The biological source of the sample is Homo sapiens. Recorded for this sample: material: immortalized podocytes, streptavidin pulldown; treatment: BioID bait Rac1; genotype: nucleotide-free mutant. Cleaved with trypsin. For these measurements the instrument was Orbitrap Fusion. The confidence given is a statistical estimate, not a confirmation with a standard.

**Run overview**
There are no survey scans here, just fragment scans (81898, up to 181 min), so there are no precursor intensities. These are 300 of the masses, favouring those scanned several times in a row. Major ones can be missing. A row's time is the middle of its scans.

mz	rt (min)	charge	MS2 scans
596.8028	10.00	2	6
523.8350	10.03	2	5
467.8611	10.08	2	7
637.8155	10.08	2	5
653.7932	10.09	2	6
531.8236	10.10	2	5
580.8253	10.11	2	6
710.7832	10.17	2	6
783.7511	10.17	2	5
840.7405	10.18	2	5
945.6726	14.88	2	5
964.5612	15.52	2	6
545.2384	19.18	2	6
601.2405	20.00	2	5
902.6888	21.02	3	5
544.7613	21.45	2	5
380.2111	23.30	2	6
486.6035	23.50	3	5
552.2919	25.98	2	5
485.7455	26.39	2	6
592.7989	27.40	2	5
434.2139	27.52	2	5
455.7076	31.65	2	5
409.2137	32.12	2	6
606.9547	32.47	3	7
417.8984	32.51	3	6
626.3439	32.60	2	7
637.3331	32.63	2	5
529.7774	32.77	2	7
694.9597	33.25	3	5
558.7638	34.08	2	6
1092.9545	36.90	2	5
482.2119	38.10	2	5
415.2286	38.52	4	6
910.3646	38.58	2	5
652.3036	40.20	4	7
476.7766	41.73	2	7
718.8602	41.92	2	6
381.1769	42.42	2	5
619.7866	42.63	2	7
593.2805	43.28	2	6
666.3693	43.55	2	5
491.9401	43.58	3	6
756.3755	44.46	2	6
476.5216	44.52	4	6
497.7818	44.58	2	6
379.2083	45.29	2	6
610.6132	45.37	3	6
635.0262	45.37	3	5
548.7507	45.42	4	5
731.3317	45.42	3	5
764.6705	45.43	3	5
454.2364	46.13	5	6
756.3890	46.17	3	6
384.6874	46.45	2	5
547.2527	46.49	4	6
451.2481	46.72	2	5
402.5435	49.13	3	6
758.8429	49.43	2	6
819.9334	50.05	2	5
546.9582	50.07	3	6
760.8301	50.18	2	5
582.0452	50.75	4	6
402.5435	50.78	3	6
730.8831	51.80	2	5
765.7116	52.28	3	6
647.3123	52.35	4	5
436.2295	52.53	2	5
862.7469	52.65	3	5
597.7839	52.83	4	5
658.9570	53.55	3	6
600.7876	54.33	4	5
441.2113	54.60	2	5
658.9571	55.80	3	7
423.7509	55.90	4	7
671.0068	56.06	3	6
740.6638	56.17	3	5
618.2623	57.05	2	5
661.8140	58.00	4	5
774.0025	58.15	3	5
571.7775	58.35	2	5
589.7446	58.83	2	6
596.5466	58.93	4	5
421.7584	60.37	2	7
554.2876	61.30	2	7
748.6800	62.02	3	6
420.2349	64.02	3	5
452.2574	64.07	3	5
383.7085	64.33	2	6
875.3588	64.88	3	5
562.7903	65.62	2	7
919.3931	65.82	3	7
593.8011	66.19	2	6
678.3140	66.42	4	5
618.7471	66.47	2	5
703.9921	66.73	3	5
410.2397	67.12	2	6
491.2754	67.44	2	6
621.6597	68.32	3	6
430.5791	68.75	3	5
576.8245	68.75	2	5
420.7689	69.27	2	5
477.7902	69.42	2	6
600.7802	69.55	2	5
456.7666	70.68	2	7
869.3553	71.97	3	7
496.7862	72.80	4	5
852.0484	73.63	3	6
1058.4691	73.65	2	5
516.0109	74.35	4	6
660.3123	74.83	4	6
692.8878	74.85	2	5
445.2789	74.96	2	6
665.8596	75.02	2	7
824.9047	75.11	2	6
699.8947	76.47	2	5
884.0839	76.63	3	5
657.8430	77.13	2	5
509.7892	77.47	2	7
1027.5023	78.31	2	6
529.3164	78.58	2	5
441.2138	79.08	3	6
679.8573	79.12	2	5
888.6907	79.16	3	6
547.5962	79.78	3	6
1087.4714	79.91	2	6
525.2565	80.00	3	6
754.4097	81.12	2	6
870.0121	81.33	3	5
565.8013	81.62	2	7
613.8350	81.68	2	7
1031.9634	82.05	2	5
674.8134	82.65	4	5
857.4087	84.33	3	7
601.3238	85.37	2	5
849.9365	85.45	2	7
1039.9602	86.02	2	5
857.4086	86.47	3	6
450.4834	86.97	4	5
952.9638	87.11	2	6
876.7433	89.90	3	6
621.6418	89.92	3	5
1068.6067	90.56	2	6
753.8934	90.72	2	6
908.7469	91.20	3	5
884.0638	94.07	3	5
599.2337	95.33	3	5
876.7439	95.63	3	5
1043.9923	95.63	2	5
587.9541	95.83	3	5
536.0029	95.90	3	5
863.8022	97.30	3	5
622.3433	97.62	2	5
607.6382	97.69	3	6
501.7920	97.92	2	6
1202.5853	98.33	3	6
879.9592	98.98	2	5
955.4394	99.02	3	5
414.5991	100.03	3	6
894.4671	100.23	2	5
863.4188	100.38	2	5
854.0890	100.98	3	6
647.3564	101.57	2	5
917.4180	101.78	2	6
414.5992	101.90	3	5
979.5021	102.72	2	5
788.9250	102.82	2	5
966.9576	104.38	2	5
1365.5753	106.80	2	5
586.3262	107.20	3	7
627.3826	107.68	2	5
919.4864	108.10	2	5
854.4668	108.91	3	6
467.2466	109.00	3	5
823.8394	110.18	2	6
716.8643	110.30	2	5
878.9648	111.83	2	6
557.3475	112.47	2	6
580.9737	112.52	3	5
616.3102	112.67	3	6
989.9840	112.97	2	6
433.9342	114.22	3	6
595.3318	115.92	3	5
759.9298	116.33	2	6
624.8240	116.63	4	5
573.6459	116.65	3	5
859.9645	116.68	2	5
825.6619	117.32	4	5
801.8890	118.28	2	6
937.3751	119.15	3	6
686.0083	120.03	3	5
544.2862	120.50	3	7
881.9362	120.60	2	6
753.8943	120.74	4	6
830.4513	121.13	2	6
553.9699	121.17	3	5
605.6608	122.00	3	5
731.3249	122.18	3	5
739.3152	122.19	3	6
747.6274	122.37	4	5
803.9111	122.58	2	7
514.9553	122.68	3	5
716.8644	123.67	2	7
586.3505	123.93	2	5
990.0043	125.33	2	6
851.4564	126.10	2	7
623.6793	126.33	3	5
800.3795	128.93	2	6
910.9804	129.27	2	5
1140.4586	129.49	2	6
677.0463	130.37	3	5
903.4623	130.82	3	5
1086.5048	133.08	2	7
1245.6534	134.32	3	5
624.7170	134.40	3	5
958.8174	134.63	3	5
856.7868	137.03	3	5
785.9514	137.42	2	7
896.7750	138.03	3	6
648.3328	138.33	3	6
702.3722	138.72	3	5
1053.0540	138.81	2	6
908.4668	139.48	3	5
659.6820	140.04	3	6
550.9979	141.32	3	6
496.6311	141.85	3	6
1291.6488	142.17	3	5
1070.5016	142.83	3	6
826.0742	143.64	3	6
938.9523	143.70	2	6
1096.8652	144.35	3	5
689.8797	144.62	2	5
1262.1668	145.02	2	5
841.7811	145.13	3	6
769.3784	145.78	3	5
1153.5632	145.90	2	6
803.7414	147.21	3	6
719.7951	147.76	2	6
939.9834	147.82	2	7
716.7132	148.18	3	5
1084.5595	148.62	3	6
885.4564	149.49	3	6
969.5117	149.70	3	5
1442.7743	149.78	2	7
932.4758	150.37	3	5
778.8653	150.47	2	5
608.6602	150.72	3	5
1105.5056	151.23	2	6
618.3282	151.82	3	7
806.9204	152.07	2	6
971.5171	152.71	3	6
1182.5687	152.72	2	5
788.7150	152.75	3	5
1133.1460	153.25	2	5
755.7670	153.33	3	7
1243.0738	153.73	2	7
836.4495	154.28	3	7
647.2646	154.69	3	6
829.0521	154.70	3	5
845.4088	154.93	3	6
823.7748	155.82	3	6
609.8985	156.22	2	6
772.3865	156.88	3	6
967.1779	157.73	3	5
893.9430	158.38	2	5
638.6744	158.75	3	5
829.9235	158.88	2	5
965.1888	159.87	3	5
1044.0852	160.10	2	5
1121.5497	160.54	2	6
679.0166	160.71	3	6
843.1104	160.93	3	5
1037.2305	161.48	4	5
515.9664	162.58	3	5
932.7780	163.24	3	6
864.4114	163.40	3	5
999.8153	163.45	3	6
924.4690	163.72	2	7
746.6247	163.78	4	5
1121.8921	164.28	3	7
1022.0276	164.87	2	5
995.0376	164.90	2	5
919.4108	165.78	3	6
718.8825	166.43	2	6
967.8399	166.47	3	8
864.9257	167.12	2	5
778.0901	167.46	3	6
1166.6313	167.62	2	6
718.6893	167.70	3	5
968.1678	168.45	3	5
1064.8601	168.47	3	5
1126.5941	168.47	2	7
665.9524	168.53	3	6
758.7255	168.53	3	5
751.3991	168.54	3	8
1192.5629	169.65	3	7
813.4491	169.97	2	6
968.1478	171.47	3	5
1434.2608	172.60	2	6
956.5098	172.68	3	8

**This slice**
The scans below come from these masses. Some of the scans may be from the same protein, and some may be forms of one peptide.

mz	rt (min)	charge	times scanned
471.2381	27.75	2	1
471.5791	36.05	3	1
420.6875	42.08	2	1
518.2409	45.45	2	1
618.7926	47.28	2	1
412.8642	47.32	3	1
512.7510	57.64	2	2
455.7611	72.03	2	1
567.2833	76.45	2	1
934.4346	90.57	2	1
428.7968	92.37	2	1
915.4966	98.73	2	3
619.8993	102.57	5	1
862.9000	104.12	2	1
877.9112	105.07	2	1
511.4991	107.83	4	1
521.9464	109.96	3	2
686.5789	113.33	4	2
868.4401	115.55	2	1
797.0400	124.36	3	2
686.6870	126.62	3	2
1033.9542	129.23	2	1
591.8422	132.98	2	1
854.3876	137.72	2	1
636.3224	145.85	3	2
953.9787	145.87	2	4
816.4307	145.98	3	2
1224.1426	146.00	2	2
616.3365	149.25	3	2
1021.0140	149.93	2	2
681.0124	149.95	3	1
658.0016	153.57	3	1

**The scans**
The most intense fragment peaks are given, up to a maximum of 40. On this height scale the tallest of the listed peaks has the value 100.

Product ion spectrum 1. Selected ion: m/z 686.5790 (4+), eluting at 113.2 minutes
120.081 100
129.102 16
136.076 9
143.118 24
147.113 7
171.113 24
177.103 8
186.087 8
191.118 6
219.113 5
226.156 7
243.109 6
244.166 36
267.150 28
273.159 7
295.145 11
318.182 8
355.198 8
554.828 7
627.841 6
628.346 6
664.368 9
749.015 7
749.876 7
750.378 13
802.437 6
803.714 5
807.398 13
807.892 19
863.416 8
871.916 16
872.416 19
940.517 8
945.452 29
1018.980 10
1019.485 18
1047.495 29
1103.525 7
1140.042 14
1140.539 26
Ions assigned: 147.113 is y1 +K; 244.166 is y2 +P; 664.368 is y5 +YKE; 940.517 is y7 +YI; 627.841 is y10^2 +GKE; 749.876 is y12^2 +ED; 807.398 is y13^2 +D; 871.916 is y14^2 +E; 945.452 is y15^2 +F; 1018.980 is y16^2 +F; 1047.495 is y17^2 +G; 1140.042 is y19^2 +GQ; 171.113 is b2 +VA; 318.182 is b3 +F; 129.102 is y1-H2O; 226.156 is y2-H2O; 355.198 is y3-H2O; 143.118 is a2; 186.087 is internal GQ; 191.118 is internal AF-CO; 219.113 is internal AF; 243.109 is internal GQG; 267.150 is internal FF-CO; 295.145 is internal FF; 120.081 is F immonium; 136.076 is Y immonium; 628.346 is y10^2 M+1; 750.378 is y12^2 M+1; 807.892 is y13^2 M+1; 872.416 is y14^2 M+1; 1019.485 is y16^2 M+1; 1140.539 is y19^2 M+1
Sequences that fit:
* VAFFGQGFFEDEDGKEYIYKEPK	almost certain, 99%

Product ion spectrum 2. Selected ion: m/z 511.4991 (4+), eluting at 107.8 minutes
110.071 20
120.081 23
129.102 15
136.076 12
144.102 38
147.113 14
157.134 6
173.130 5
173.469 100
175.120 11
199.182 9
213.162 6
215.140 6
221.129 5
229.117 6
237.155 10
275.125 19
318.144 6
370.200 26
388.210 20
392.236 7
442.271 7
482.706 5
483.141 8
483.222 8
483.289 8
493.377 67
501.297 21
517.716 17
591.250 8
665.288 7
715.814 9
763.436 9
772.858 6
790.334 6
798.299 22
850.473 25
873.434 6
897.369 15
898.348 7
Ions assigned: 147.113 is y1 +K; 798.299 is y7; 897.369 is y8 +V; 517.716 is y9^2 +H; 591.250 is y10^2 +F; 275.125 is b2 +HH; 388.210 is b3 +L; 501.297 is b4 +L; 129.102 is y1-H2O; 370.200 is b3-H2O; 483.289 is b4-H2O; 110.071 is H immonium; 120.081 is F immonium
Sequences that fit:
* HHLLLTFFHVSC(cm)DNSSK	almost certain, 99%

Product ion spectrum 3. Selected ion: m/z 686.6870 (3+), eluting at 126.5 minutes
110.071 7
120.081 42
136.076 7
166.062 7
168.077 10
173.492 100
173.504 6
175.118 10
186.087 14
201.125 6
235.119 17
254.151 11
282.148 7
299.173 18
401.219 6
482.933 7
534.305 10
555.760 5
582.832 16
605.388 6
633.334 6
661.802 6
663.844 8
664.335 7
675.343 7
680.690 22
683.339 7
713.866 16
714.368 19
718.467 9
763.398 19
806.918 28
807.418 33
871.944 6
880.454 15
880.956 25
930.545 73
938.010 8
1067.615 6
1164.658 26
Ions assigned: 175.118 is y1 +R; 605.388 is y5; 718.467 is y6 +I; 930.545 is y8 +PD; 1067.615 is y9 +H; 534.305 is y9^2; 1164.658 is y10 +P; 582.832 is y10^2; 713.866 is y12^2 +TC(cm); 763.398 is y13^2 +V; 806.918 is y14^2 +S; 880.454 is y15^2 +F; 186.087 is b2 +QG; 299.173 is b3 +I; 871.944 is y15-NH3^2; 168.077 is b2-H2O; 282.148 is b3-NH3; 555.760 is b10-H2O^2; 661.802 is b12-H2O^2; 680.690 is p-H2O^3; 201.125 is internal VT; 235.119 is internal PH; 110.071 is H immonium; 120.081 is F immonium; 714.368 is y12^2 M+1; 807.418 is y14^2 M+1; 880.956 is y15^2 M+1
Sequences that fit:
* QGIFSVTC(cm)PHPDIFLVAR	almost certain, 99%

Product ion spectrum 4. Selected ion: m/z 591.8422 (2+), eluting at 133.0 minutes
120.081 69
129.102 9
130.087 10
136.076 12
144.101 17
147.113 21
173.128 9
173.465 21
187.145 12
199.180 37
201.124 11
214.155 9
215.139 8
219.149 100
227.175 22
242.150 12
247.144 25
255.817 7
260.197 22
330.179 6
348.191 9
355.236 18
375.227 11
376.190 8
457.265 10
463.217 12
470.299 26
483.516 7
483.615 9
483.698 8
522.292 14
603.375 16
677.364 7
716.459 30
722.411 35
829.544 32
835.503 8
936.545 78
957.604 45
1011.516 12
Ions assigned: 147.113 is y1 +K; 260.197 is y2 +I; 375.227 is y3 +D; 522.292 is y4 +F; 722.411 is y6 +SL; 835.503 is y7 +L; 936.545 is y8 +T; 247.144 is b2 +FV; 348.191 is b3 +T; 129.102 is y1-H2O; 130.087 is y1-NH3; 330.179 is b3-H2O; 219.149 is a2; 173.128 is internal VT-CO; 187.145 is internal TL-CO; 201.124 is internal VT; 215.139 is internal TL; 376.190 is internal LFD; 463.217 is internal SLFD; 120.081 is F immonium
Sequences that fit:
* FVTLSLFDIK	almost certain, 99%

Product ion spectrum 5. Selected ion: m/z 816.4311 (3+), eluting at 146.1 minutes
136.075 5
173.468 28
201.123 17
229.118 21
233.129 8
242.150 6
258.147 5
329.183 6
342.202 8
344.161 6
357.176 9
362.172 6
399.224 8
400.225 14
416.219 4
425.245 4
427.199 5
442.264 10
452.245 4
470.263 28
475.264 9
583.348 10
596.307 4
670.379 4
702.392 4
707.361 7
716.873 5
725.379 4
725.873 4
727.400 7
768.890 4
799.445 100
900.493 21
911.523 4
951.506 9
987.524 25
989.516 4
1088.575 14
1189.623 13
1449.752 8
Ions assigned: 475.264 is y4; 702.392 is y6 +NI; 799.445 is y7 +P; 400.225 is y7^2; 900.493 is y8 +T; 987.524 is y9 +S; 1088.575 is y10 +T; 1189.623 is y11 +T; 725.379 is y13^2 +PY; 768.890 is y14^2 +S; 989.516 is y19^2; 229.118 is b2 +DL; 342.202 is b3 +L; 399.224 is b4 +G; 470.263 is b5 +A; 583.348 is b6 +I; 670.379 is b7 +S; 727.400 is b8 +G; 911.523 is b10 +IA; 201.123 is a2; 242.150 is internal LGA; 258.147 is internal ISG; 329.183 is internal GAIS; 344.161 is internal PYT-H2O; 362.172 is internal PYT; 136.075 is Y immonium
Sequences that fit:
* DLLGAISGIASPYTTSTPNINSVR	almost certain, 99%

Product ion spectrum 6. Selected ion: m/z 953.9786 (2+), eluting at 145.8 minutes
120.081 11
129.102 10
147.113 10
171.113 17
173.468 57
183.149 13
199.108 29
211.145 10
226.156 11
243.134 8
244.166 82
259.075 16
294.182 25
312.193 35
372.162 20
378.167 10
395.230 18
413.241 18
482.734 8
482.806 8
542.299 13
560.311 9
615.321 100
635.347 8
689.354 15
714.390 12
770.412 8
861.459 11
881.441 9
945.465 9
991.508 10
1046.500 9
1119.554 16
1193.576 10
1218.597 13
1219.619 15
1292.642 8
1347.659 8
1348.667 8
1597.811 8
Ions assigned: 147.113 is y1 +K; 244.166 is y2 +P; 615.321 is y5 +PC(cm)I; 714.390 is y6 +V; 861.459 is y7 +F; 1119.554 is y9 +EE; 1218.597 is y10 +V; 1347.659 is y11 +E; 199.108 is b2 +TP; 312.193 is b3 +I; 413.241 is b4 +T; 560.311 is b5 +F; 689.354 is b6 +E; 1046.500 is b9 +VEE; 1193.576 is b10 +F; 1292.642 is b11 +V; 129.102 is y1-H2O; 226.156 is y2-H2O; 294.182 is b3-H2O; 395.230 is b4-H2O; 542.299 is b5-H2O; 770.412 is b7-H2O; 171.113 is a2; 945.465 is p-NH3^2; 183.149 is internal PI-CO; 211.145 is internal PI; 259.075 is internal PC(cm); 372.162 is internal PC(cm)I; 378.167 is internal TFE; 120.081 is F immonium; 1348.667 is y11 M+1
Sequences that fit:
* TPITFEVEEFVPC(cm)IPK	almost certain, 98%

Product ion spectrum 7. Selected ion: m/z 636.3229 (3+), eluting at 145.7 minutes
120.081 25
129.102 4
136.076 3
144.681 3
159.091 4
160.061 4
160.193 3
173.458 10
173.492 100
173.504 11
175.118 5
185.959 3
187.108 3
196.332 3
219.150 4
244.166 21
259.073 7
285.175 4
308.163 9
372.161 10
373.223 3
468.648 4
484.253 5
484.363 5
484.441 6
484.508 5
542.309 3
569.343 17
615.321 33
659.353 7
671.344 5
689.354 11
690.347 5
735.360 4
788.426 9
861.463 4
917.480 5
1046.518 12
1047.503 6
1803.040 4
The same neutral mass as scan 6, in a different charge state and at about the same time. Shared peaks include scan 6's b6, b9, y2, y5 and y7.
Ions assigned: 244.166 is y2 +PK; 615.321 is y5 +PC(cm)I; 308.163 is y5^2; 861.463 is y7 +FV; 689.354 is b6; 788.426 is b7 +V; 917.480 is b8 +E; 1046.518 is b9 +E; 129.102 is y1-H2O; 542.309 is b5-H2O; 671.344 is b6-H2O; 372.161 is internal PC(cm)I; 120.081 is F immonium
Sequences that fit:
* TPITFEVEEFVPC(cm)IPK	highly likely, 90%

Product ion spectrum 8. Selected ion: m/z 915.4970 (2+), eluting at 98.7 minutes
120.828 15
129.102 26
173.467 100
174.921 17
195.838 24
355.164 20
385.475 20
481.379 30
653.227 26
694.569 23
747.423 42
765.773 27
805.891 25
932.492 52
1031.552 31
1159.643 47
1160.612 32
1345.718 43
Ions assigned: 747.423 is y7; 932.492 is y9 +NA; 1031.552 is y10 +V; 1159.643 is y11 +Q; 1345.718 is y13 +SV
Sequences that fit:
* LQGSVSVQVNAGPLAYAR	highly likely, 90%

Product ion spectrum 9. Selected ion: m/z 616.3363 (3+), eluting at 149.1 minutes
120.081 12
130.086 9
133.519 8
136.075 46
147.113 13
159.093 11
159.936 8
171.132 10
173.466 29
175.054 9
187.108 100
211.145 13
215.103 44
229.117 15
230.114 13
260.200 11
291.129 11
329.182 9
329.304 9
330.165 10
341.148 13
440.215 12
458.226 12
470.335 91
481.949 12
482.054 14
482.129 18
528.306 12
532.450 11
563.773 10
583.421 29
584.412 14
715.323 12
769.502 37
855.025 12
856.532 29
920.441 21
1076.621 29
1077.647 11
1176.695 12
Ions assigned: 147.113 is y1 +K; 260.200 is y2 +L; 470.335 is y4 +PL; 583.421 is y5 +L; 769.502 is y6 +W; 856.532 is y7 +S; 1076.621 is y9 +GY; 215.103 is b2 +DV; 130.086 is y1-NH3; 187.108 is a2; 211.145 is internal LP; 229.117 is internal VE; 230.114 is internal TQ; 329.182 is internal TQV; 330.165 is internal VET; 458.226 is internal VETQ; 136.075 is Y immonium; 159.093 is W immonium
Sequences that fit:
* DVVETQVGYSWLPLLK	almost certain, 99%

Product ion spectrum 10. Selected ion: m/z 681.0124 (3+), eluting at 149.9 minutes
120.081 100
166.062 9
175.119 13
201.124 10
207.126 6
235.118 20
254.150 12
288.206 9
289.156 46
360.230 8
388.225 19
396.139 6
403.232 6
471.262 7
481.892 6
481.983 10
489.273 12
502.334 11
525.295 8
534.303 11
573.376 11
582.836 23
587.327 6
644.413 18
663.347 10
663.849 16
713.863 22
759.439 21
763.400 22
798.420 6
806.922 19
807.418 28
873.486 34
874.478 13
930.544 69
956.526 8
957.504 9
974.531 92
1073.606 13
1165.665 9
Against scan 3, the neutral mass is about 17.02 Da lighter. Shared peaks include scan 3's y1, y8, y9^2, y10^2, y12^2, y13^2 and y14^2.
Ions assigned: 175.119 is y1 +R; 930.544 is y8; 534.303 is y9^2 +H; 582.836 is y10^2 +P; 663.347 is y11^2 +C(cm); 713.863 is y12^2 +T; 763.400 is y13^2 +V; 806.922 is y14^2 +S; 525.295 is y9-H2O^2; 254.150 is a3; 360.230 is internal FLV; 396.139 is internal C(cm)PH; 489.273 is internal DIFL; 120.081 is F immonium; 663.849 is y11^2 M+1; 807.418 is y14^2 M+1
Sequences that fit:
* (pyro)-QGIFSVTC(cm)PHPDIFLVAR	highly likely, 90%

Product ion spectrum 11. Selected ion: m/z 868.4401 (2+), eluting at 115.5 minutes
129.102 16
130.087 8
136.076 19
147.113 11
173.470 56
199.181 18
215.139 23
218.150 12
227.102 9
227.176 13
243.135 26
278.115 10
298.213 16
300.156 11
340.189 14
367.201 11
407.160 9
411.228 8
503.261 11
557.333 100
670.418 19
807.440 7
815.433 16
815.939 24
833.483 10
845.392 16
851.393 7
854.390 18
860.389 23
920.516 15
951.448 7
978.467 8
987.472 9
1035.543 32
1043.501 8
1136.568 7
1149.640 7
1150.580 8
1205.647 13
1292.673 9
Ions assigned: 147.113 is y1 +K; 218.150 is y2 +A; 557.333 is y5 +PEL; 670.418 is y6 +L; 833.483 is y7 +Y; 920.516 is y8 +S; 1035.543 is y9 +D; 1205.647 is y11 +GL; 1292.673 is y12 +S; 243.135 is b2 +LE; 300.156 is b3 +G; 129.102 is y1-H2O; 130.087 is y1-NH3; 215.139 is a2; 227.102 is internal PE; 340.189 is internal LPE; 411.228 is internal PELA; 136.076 is Y immonium
Sequences that fit:
* LEGSGSGLDSYLPELAK	almost certain, 99%

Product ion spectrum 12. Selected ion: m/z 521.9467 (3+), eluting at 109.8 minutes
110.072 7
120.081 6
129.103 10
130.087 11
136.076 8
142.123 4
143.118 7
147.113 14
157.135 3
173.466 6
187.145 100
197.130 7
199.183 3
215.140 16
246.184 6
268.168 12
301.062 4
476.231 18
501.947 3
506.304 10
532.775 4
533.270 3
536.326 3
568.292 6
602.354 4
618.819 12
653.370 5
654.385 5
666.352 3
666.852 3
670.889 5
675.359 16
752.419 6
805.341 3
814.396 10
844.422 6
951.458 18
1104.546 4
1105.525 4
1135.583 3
Ions assigned: 147.113 is y1 +K; 246.184 is y2 +V; 506.304 is y4 +PY; 653.370 is y5 +F; 814.396 is y6 +C(cm); 951.458 is y7 +H; 476.231 is y7^2; 532.775 is y8^2 +I; 1135.583 is y9 +A; 568.292 is y9^2; 618.819 is y10^2 +T; 675.359 is y11^2 +L; 215.140 is b2 +TI; 129.103 is y1-H2O; 130.087 is y1-NH3; 666.352 is y11-H2O^2; 666.852 is y11-NH3^2; 197.130 is b2-H2O; 187.145 is a2; 110.072 is H immonium; 120.081 is F immonium; 136.076 is Y immonium
Sequences that fit:
* TILTAIHC(cm)FPYVK	almost certain, 99%

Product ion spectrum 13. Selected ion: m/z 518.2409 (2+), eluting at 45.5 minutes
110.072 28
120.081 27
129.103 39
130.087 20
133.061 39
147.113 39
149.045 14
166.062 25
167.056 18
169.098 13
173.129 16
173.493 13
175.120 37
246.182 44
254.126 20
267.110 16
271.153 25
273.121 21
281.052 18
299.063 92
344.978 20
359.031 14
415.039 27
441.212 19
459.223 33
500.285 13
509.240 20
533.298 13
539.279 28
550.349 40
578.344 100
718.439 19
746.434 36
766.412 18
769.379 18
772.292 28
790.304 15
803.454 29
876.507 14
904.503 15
Ions assigned: 147.113 is y1 +K; 246.182 is y2 +V; 769.379 is y7; 166.062 is b1 +(fo)-H; 267.110 is b2 +T; 790.304 is b7; 129.103 is y1-H2O; 130.087 is y1-NH3; 772.292 is b7-H2O; 509.240 is p-H2O^2; 110.072 is H immonium; 120.081 is F immonium
Sequences that fit:
* (fo)-HTSFSSDVK	more likely than not, 80%
* another sequence or form	less likely, 20%

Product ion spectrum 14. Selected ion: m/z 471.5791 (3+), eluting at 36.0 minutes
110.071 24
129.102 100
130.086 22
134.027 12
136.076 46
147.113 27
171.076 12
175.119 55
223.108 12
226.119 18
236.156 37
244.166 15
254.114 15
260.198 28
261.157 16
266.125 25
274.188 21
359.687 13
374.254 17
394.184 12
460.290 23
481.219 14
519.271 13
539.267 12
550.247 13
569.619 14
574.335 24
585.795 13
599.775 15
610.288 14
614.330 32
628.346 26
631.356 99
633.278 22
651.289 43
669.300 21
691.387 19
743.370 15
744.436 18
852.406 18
Ions assigned: 175.119 is y1 +R; 274.188 is y2 +V; 460.290 is y4 +SV; 574.335 is y5 +N; 631.356 is y6 +G; 744.436 is y7 +L; 266.125 is b2 +HQ; 394.184 is b3 +Q; 481.219 is b4 +S; 669.300 is b6 +ST; 614.330 is y6-NH3; 550.247 is b5-H2O; 651.289 is b6-H2O; 110.071 is H immonium
Sequences that fit:
* HQQSSTLGNSVVR	almost certain, 99%

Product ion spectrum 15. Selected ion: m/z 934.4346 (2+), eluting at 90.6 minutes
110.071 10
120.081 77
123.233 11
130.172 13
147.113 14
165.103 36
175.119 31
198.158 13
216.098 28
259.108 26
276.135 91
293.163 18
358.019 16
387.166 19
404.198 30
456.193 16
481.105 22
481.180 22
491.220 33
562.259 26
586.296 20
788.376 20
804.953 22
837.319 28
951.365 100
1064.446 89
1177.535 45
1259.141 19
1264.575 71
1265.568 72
Ions assigned: 175.119 is y1 +R; 562.259 is y5; 837.319 is y7 +NC(cm); 951.365 is y8 +N; 1064.446 is y9 +I; 1177.535 is y10 +I; 1264.575 is y11 +S; 276.135 is b2 +FQ; 404.198 is b3 +Q; 491.220 is b4 +S; 259.108 is b2-NH3; 387.166 is b3-NH3; 586.296 is b5-H2O; 216.098 is internal QS; 120.081 is F immonium; 1265.568 is y11 M+1
Sequences that fit:
* FQQSLSIINNC(cm)ANSDR	almost certain, 99%

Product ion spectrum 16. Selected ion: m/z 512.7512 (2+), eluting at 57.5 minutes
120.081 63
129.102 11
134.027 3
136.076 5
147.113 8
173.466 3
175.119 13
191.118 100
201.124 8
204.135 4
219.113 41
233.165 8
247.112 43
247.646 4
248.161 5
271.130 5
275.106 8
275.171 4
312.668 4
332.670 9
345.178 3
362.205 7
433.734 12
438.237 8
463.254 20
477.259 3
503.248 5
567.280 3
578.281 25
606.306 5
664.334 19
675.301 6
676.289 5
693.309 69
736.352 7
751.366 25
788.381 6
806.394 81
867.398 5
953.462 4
Ions assigned: 147.113 is y1 +K; 248.161 is y2 +T; 362.205 is y3 +N; 463.254 is y4 +T; 578.281 is y5 +D; 693.309 is y6 +D; 806.394 is y7 +L; 953.462 is y8 +F; 219.113 is b2 +AF; 129.102 is y1-H2O; 345.178 is y3-NH3; 675.301 is y6-H2O; 676.289 is y6-NH3; 788.381 is y7-H2O; 191.118 is a2; 120.081 is F immonium
Sequences that fit:
* AFLDDTNTK	almost certain, 99%
Probably mixed in: C(cm)LSPEYAGK, charge 2, m/z 513.23; its peaks: 204.135 is y2; 275.106 is b2; 275.171 is y3; 438.237 is y4; 567.280 is y5; 664.334 is y6; 751.366 is y7

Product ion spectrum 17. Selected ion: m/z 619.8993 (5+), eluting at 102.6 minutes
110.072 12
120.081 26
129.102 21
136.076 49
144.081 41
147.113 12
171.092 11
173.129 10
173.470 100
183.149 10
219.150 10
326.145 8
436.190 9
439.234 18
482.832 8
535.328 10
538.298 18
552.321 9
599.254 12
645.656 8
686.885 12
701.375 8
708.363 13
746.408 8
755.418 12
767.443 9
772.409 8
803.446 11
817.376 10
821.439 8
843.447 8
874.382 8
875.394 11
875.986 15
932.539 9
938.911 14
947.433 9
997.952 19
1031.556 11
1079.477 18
Ions assigned: 147.113 is y1 +K; 436.190 is y3 +C(cm)Q; 599.254 is y4 +Y; 874.382 is y6 +FQ; 947.433 is y14^2; 997.952 is y15^2 +T; 1079.477 is y16^2 +Y; 439.234 is b4; 552.321 is b5 +L; 129.102 is y1-H2O; 817.376 is y12-NH3^2; 938.911 is y14-NH3^2; 173.129 is a2; 110.072 is H immonium; 120.081 is F immonium; 136.076 is Y immonium
Sequences that fit:
* ISTHLVSTVYTQDQHLHNFFQYC(cm)QK	highly likely, 90%

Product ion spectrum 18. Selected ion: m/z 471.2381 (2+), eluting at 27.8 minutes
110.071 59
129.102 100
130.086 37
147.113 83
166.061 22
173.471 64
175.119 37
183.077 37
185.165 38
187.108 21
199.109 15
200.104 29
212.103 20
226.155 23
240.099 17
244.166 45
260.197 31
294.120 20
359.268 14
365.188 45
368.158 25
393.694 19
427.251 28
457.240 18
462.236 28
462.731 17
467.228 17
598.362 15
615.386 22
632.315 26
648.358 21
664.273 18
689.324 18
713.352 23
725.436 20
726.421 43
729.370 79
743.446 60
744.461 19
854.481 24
Ions assigned: 147.113 is y1 +K; 260.197 is y2 +L; 648.358 is y6; 166.061 is b1 +(fo)-H; 294.120 is b2 +Q; 129.102 is y1-H2O; 130.086 is y1-NH3; 664.273 is b6-H2O; 462.236 is p-H2O^2; 462.731 is p-NH3^2; 110.071 is H immonium
Sequences that fit:
* (fo)-HQSETALK	highly likely, 90%

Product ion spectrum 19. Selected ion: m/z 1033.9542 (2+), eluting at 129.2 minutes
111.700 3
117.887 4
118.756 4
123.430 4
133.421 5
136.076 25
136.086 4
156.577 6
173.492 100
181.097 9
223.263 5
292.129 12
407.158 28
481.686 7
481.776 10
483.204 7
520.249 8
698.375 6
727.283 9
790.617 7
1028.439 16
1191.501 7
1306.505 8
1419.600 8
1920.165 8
Ions assigned: 483.204 is y3 +FC(cm)R; 727.283 is y5 +DE; 1028.439 is y8 +SLT; 1191.501 is y9 +Y; 1419.600 is y11 +LD; 292.129 is b2 +YQ; 407.158 is b3 +D; 520.249 is b4 +L; 136.076 is Y immonium
Sequences that fit:
* YQDLQLDYSLTDEFC(cm)R	almost certain, 99%

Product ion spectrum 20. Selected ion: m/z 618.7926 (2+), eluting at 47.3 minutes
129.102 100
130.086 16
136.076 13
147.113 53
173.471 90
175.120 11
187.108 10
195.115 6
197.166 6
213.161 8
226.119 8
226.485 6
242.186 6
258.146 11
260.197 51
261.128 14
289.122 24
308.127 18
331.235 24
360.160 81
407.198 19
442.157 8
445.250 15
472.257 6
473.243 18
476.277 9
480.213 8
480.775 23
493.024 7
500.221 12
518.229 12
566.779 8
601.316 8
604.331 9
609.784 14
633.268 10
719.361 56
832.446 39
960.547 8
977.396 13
Ions assigned: 147.113 is y1 +K; 260.197 is y2 +I; 476.277 is y4 +SE; 604.331 is y5 +Q; 719.361 is y6 +D; 832.446 is y7 +L; 960.547 is y8 +K; 480.775 is y8^2; 518.229 is b4; 633.268 is b5 +D; 977.396 is b8 +QSE; 129.102 is y1-H2O; 130.086 is y1-NH3; 242.186 is y2-H2O; 472.257 is y8-NH3^2; 500.221 is b4-H2O; 308.127 is b5-H2O^2; 609.784 is p-H2O^2
Sequences that fit:
* C(cm)DKLDQSEIK	almost certain, 99%

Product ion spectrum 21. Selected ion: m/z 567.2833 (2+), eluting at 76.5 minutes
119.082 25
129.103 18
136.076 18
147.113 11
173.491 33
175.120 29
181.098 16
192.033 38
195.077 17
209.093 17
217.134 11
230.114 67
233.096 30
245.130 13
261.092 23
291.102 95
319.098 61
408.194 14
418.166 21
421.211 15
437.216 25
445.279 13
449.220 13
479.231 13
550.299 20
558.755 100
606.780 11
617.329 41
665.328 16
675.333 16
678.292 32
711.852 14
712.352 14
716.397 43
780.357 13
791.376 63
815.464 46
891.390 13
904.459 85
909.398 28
Ions assigned: 175.120 is y1 +R; 449.220 is y3 +C(cm)L; 678.292 is y5 +ND; 791.376 is y6 +L; 904.459 is y7 +I; 230.114 is b2 +TQ
Sequences that fit:
* TQILNDC(cm)LR	almost certain, 98%

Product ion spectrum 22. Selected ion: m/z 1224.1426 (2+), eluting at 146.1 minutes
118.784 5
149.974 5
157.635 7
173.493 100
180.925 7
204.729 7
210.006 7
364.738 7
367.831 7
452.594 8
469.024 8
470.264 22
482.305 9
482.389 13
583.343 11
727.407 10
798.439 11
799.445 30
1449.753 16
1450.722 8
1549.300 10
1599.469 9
The same neutral mass as scan 5, at another charge and at about the same time. Shared peaks include that scan's b5, b6, b8 and y7.
Ions assigned: 799.445 is y7; 1449.753 is y13; 470.264 is b5; 583.343 is b6 +I; 727.407 is b8 +SG
Sequences that fit:
* DLLGAISGIASPYTTSTPNINSVR	about even, 60%
* another sequence or form	about even, 40%

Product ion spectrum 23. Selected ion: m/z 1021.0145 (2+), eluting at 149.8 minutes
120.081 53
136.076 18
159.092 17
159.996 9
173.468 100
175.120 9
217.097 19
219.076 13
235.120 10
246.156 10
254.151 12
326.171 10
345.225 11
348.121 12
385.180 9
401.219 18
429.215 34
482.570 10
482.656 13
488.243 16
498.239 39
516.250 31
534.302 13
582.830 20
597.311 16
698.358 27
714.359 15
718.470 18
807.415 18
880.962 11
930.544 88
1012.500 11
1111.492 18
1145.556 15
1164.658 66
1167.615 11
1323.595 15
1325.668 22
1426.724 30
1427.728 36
Same neutral mass as scan 10, in a different charge state and at about the same time. Shared peaks include that scan's y1, y8, y9^2 and y10^2.
Ions assigned: 175.120 is y1 +R; 246.156 is y2 +A; 345.225 is y3 +V; 718.470 is y6 +IFL; 930.544 is y8 +PD; 534.302 is y9^2 +H; 1164.658 is y10 +P; 582.830 is y10^2; 1325.668 is y11 +C(cm); 1426.724 is y12 +T; 429.215 is b4; 516.250 is b5 +S; 1111.492 is b10; 498.239 is b5-H2O; 597.311 is b6-H2O; 698.358 is b7-H2O; 254.151 is a3; 401.219 is a4; 1012.500 is p-NH3^2; 235.120 is internal PH; 326.171 is internal PDI; 120.081 is F immonium; 1427.728 is y12 M+1
Sequences that fit:
* (pyro)-QGIFSVTC(cm)PHPDIFLVAR	almost certain, 99%

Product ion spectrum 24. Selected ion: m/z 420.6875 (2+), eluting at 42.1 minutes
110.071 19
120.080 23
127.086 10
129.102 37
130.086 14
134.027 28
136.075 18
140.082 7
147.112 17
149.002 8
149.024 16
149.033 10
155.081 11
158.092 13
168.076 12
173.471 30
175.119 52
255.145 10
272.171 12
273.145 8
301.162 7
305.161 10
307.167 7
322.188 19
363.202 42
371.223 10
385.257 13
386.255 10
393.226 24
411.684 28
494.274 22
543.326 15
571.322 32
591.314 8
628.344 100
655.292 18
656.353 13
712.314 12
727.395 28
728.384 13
Ions assigned: 175.119 is y1 +R; 322.188 is y2 +F; 393.226 is y3 +A; 494.274 is y4 +T; 655.292 is y5 +C(cm); 712.314 is y6 +G; 305.161 is y2-NH3; 168.076 is b2-H2O; 158.092 is a2; 411.684 is p-H2O^2; 120.080 is F immonium
Sequences that fit:
* QGC(cm)TAFR	almost certain, 99%

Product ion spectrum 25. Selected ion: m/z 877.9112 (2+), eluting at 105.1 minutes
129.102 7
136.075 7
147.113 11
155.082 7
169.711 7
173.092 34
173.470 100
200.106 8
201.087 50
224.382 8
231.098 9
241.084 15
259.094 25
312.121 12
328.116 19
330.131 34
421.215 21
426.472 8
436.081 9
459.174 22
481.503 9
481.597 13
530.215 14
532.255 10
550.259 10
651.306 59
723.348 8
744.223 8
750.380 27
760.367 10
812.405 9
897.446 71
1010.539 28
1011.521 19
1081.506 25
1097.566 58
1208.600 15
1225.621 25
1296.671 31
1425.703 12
Ions assigned: 147.113 is y1 +K; 421.215 is y3 +C(cm)I; 550.259 is y4 +E; 651.306 is y5 +T; 750.380 is y6 +V; 897.446 is y7 +F; 1010.539 is y8 +L; 1097.566 is y9 +S; 1225.621 is y10 +Q; 1296.671 is y11 +A; 1425.703 is y12 +E; 201.087 is b2 +AE; 330.131 is b3 +E; 459.174 is b4 +E; 530.215 is b5 +A; 129.102 is y1-H2O; 532.255 is y4-H2O; 1208.600 is y10-NH3; 312.121 is b3-H2O; 173.092 is a2; 200.106 is internal AQ; 231.098 is internal TE; 241.084 is internal EE-H2O; 259.094 is internal EE
Sequences that fit:
* AEEEAQSLFVTEC(cm)IK	almost certain, 99%

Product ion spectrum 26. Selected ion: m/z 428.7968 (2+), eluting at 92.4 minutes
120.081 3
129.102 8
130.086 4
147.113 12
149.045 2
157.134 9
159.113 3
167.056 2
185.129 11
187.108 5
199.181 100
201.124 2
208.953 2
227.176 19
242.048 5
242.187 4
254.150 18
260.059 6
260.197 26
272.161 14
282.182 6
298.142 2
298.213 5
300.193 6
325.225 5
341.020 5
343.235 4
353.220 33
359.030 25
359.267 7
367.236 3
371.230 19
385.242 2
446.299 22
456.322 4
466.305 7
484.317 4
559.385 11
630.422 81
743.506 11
Ions assigned: 147.113 is y1 +K; 260.197 is y2 +L; 359.267 is y3 +V; 446.299 is y4 +S; 559.385 is y5 +I; 630.422 is y6 +A; 743.506 is y7 +I; 227.176 is b2 +LI; 298.213 is b3 +A; 129.102 is y1-H2O; 130.086 is y1-NH3; 242.187 is y2-H2O; 199.181 is a2; 157.134 is internal IA-CO; 159.113 is internal SV-CO; 185.129 is internal IA; 187.108 is internal SV; 201.124 is internal IS; 254.150 is internal AIS-H2O; 272.161 is internal AIS; 282.182 is internal ISV-H2O; 300.193 is internal ISV; 371.230 is internal AISV
Sequences that fit:
* LIAISVLK	almost certain, 99%

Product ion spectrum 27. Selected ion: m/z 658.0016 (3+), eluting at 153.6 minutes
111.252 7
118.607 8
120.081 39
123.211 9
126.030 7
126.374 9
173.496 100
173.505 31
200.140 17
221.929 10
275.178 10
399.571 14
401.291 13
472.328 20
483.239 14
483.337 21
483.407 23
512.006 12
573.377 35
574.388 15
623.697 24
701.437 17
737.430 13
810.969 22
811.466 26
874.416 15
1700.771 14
Ions assigned: 401.291 is y3 +ILR; 472.328 is y4 +A; 573.377 is y5 +T; 701.437 is y6 +Q; 120.081 is F immonium
Sequences that fit:
* EMLLFPYDDFQTAILR	highly likely, 90%

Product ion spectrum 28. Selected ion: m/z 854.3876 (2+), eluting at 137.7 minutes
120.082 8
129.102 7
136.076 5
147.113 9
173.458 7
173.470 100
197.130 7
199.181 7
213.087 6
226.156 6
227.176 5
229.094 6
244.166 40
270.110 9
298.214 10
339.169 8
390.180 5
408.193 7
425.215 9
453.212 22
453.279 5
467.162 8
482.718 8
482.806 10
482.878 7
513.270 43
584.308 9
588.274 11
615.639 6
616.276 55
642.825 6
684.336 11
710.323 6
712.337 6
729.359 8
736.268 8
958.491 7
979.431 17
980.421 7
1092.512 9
Ions assigned: 147.113 is y1 +K; 244.166 is y2 +P; 513.270 is y5 +PGD; 584.308 is y6 +A; 979.431 is y9 +SC(cm)F; 1092.512 is y10 +I; 339.169 is b3 +(pyro)-QIN; 453.212 is b4 +N; 616.276 is b5 +Y; 729.359 is b6 +I; 129.102 is y1-H2O; 226.156 is y2-H2O; 712.337 is b6-NH3; 197.130 is a2; 425.215 is a4; 213.087 is internal DP; 229.094 is internal NN; 270.110 is internal PGD; 467.162 is internal SC(cm)FA; 120.082 is F immonium; 136.076 is Y immonium
Sequences that fit:
* (pyro)-QINNYISC(cm)FAPGDPK	almost certain, 99%

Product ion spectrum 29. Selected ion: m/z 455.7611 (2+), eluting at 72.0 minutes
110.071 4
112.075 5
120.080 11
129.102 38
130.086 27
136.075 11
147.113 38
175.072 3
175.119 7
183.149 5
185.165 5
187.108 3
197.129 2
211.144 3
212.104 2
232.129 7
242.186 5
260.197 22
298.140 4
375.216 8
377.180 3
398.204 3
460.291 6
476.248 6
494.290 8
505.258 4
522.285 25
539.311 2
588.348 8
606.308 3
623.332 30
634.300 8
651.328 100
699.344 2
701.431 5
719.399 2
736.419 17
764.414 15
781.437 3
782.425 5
Ions assigned: 147.113 is y1 +K; 260.197 is y2 +L; 375.216 is b3 +RFA; 522.285 is b4 +F; 651.328 is b5 +E; 764.414 is b6 +L; 129.102 is y1-H2O; 130.086 is y1-NH3; 242.186 is y2-H2O; 505.258 is b4-NH3; 634.300 is b5-NH3; 494.290 is a4; 623.332 is a5; 736.419 is a6; 120.080 is F immonium
Sequences that fit:
* RFAFELK	almost certain, 98%

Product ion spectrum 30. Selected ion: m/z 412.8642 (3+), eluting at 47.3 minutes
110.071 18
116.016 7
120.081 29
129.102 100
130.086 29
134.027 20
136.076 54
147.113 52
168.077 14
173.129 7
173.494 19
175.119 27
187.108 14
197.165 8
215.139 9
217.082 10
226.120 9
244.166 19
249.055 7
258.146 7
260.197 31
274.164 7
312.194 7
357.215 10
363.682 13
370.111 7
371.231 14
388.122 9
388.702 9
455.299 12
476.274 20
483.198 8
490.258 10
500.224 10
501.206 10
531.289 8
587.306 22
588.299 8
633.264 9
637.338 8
The same neutral mass as scan 20, at another charge and at about the same time. Recurring here: scan 20's b5, y1, y2 and y4.
Ions assigned: 147.113 is y1 +K; 260.197 is y2 +I; 476.274 is y4 +SE; 633.264 is b5; 129.102 is y1-H2O; 130.086 is y1-NH3; 371.231 is y3-H2O; 587.306 is y5-NH3; 388.122 is b3-NH3; 500.224 is b4-H2O; 501.206 is b4-NH3; 134.027 is a1; 249.055 is a2; 357.215 is internal DKL
Sequences that fit:
* C(cm)DKLDQSEIK	highly likely, 90%

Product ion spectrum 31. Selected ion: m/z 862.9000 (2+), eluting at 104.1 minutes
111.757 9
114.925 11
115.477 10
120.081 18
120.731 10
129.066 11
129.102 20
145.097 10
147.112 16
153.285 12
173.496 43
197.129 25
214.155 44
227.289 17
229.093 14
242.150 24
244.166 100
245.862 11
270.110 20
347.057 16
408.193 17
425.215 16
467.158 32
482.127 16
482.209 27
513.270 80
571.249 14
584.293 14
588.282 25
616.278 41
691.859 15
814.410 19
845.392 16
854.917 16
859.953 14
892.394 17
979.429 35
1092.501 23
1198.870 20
Relative to scan 28, this peptide measures about 17.02 Da heavier. Shared peaks include that scan's y1, y2, y5, y9 and y10.
Ions assigned: 147.112 is y1 +K; 244.166 is y2 +P; 513.270 is y5 +PGD; 584.293 is y6 +A; 892.394 is y8 +C(cm)F; 979.429 is y9 +S; 1092.501 is y10 +I; 242.150 is b2 +QI; 129.102 is y1-H2O; 616.278 is b5-NH3; 214.155 is a2; 229.093 is internal NN; 270.110 is internal PGD; 467.158 is internal SC(cm)FA; 120.081 is F immonium
Sequences that fit:
* QINNYISC(cm)FAPGDPK	almost certain, 99%

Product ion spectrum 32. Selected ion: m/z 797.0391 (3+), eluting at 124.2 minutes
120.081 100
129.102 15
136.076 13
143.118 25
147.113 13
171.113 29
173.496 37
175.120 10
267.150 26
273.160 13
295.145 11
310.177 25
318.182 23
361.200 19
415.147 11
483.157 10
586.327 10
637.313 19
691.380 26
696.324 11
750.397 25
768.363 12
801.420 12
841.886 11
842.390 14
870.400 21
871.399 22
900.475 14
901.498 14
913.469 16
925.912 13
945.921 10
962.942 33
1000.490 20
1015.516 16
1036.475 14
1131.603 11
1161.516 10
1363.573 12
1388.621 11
Against scan 1, this peptide measures about 354.19 Da lighter. Shared peaks include scan 1's b2, b3 and y1. Shifted by that mass, divided by the ion's charge: that scan's y5 to 310.177 (y2 here), y7 to 586.327 (y4 here), y15^2 to 768.363 (y12^2 here), y16^2 to 841.886 (y13^2 here), y17^2 to 870.400 (y14^2 here).
Ions assigned: 147.113 is y1 +K; 310.177 is y2 +Y; 586.327 is y4 +YI; 900.475 is y7 +GKE; 1015.516 is y8 +D; 1388.621 is y11 +EDE; 768.363 is y12^2 +F; 841.886 is y13^2 +F; 870.400 is y14^2 +G; 962.942 is y16^2 +GQ; 1036.475 is y17^2 +F; 171.113 is b2 +VA; 318.182 is b3 +F; 129.102 is y1-H2O; 925.912 is y15-NH3^2; 143.118 is a2; 267.150 is internal FF-CO; 295.145 is internal FF; 120.081 is F immonium; 136.076 is Y immonium; 842.390 is y13^2 M+1
Sequences that fit:
* VAFFGQGFFEDEDGKEYIYK	almost certain, 99%
Probably mixed in: ETSDC(cm)SYLFEWR, charge 2, m/z 797.33; its peaks: 175.120 is y1; 361.200 is y2; 637.313 is y4; 750.397 is y5; 1000.490 is y7; 1161.516 is y8; 1363.573 is y10

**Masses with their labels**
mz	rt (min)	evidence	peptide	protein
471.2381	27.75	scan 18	(fo)-HQSETALK	DOCK9
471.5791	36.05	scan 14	HQQSSTLGNSVVR	DOCK9
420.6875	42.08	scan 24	QGC(cm)TAFR	DOCK9
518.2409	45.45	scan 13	(fo)-HTSFSSDVK (uncertain)	DOCK9, if the peptide is right
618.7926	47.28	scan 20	C(cm)DKLDQSEIK	DOCK9
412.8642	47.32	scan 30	C(cm)DKLDQSEIK	DOCK9
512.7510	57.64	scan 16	AFLDDTNTK	DOCK9
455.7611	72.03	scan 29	RFAFELK	DOCK9
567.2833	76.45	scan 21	TQILNDC(cm)LR	DOCK9
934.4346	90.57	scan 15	FQQSLSIINNC(cm)ANSDR	DOCK9
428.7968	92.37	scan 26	LIAISVLK	DOCK9
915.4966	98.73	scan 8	LQGSVSVQVNAGPLAYAR	DOCK9
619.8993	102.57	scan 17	ISTHLVSTVYTQDQHLHNFFQYC(cm)QK	DOCK9
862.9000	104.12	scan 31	QINNYISC(cm)FAPGDPK	DOCK9
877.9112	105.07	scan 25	AEEEAQSLFVTEC(cm)IK	DOCK9
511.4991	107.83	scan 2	HHLLLTFFHVSC(cm)DNSSK	DOCK9
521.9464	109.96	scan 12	TILTAIHC(cm)FPYVK	DOCK9
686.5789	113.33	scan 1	VAFFGQGFFEDEDGKEYIYKEPK	a variant or close relative of DOCK9
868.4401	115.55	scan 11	LEGSGSGLDSYLPELAK	DOCK9
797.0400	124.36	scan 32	VAFFGQGFFEDEDGKEYIYK	a variant or close relative of DOCK9
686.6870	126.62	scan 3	QGIFSVTC(cm)PHPDIFLVAR	DOCK9
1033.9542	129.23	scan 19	YQDLQLDYSLTDEFC(cm)R	DOCK9
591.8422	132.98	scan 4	FVTLSLFDIK	DOCK9
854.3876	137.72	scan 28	(pyro)-QINNYISC(cm)FAPGDPK	DOCK9
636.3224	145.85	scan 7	TPITFEVEEFVPC(cm)IPK	DOCK9
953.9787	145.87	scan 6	TPITFEVEEFVPC(cm)IPK	DOCK9
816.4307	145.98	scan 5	DLLGAISGIASPYTTSTPNINSVR	DOCK9
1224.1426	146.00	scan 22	DLLGAISGIASPYTTSTPNINSVR (uncertain)	DOCK9, if the peptide is right
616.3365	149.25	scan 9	DVVETQVGYSWLPLLK	DOCK9
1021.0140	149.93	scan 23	(pyro)-QGIFSVTC(cm)PHPDIFLVAR	DOCK9
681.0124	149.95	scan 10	(pyro)-QGIFSVTC(cm)PHPDIFLVAR	DOCK9
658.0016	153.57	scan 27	EMLLFPYDDFQTAILR	DOCK9

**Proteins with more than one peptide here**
- Scans 1, 2, 3, 4, 5, 6, 7, 8, 9, 10, 11, 12, 14, 15, 16, 17, 18, 19, 20, 21, 23, 24, 25, 26, 27, 28, 29, 30, 31 and 32: 25 peptides of Dedicator of cytokinesis protein 9 (DOCK9, Q9BZ29) or of its close relatives. Scans 13 and 22 may belong here too.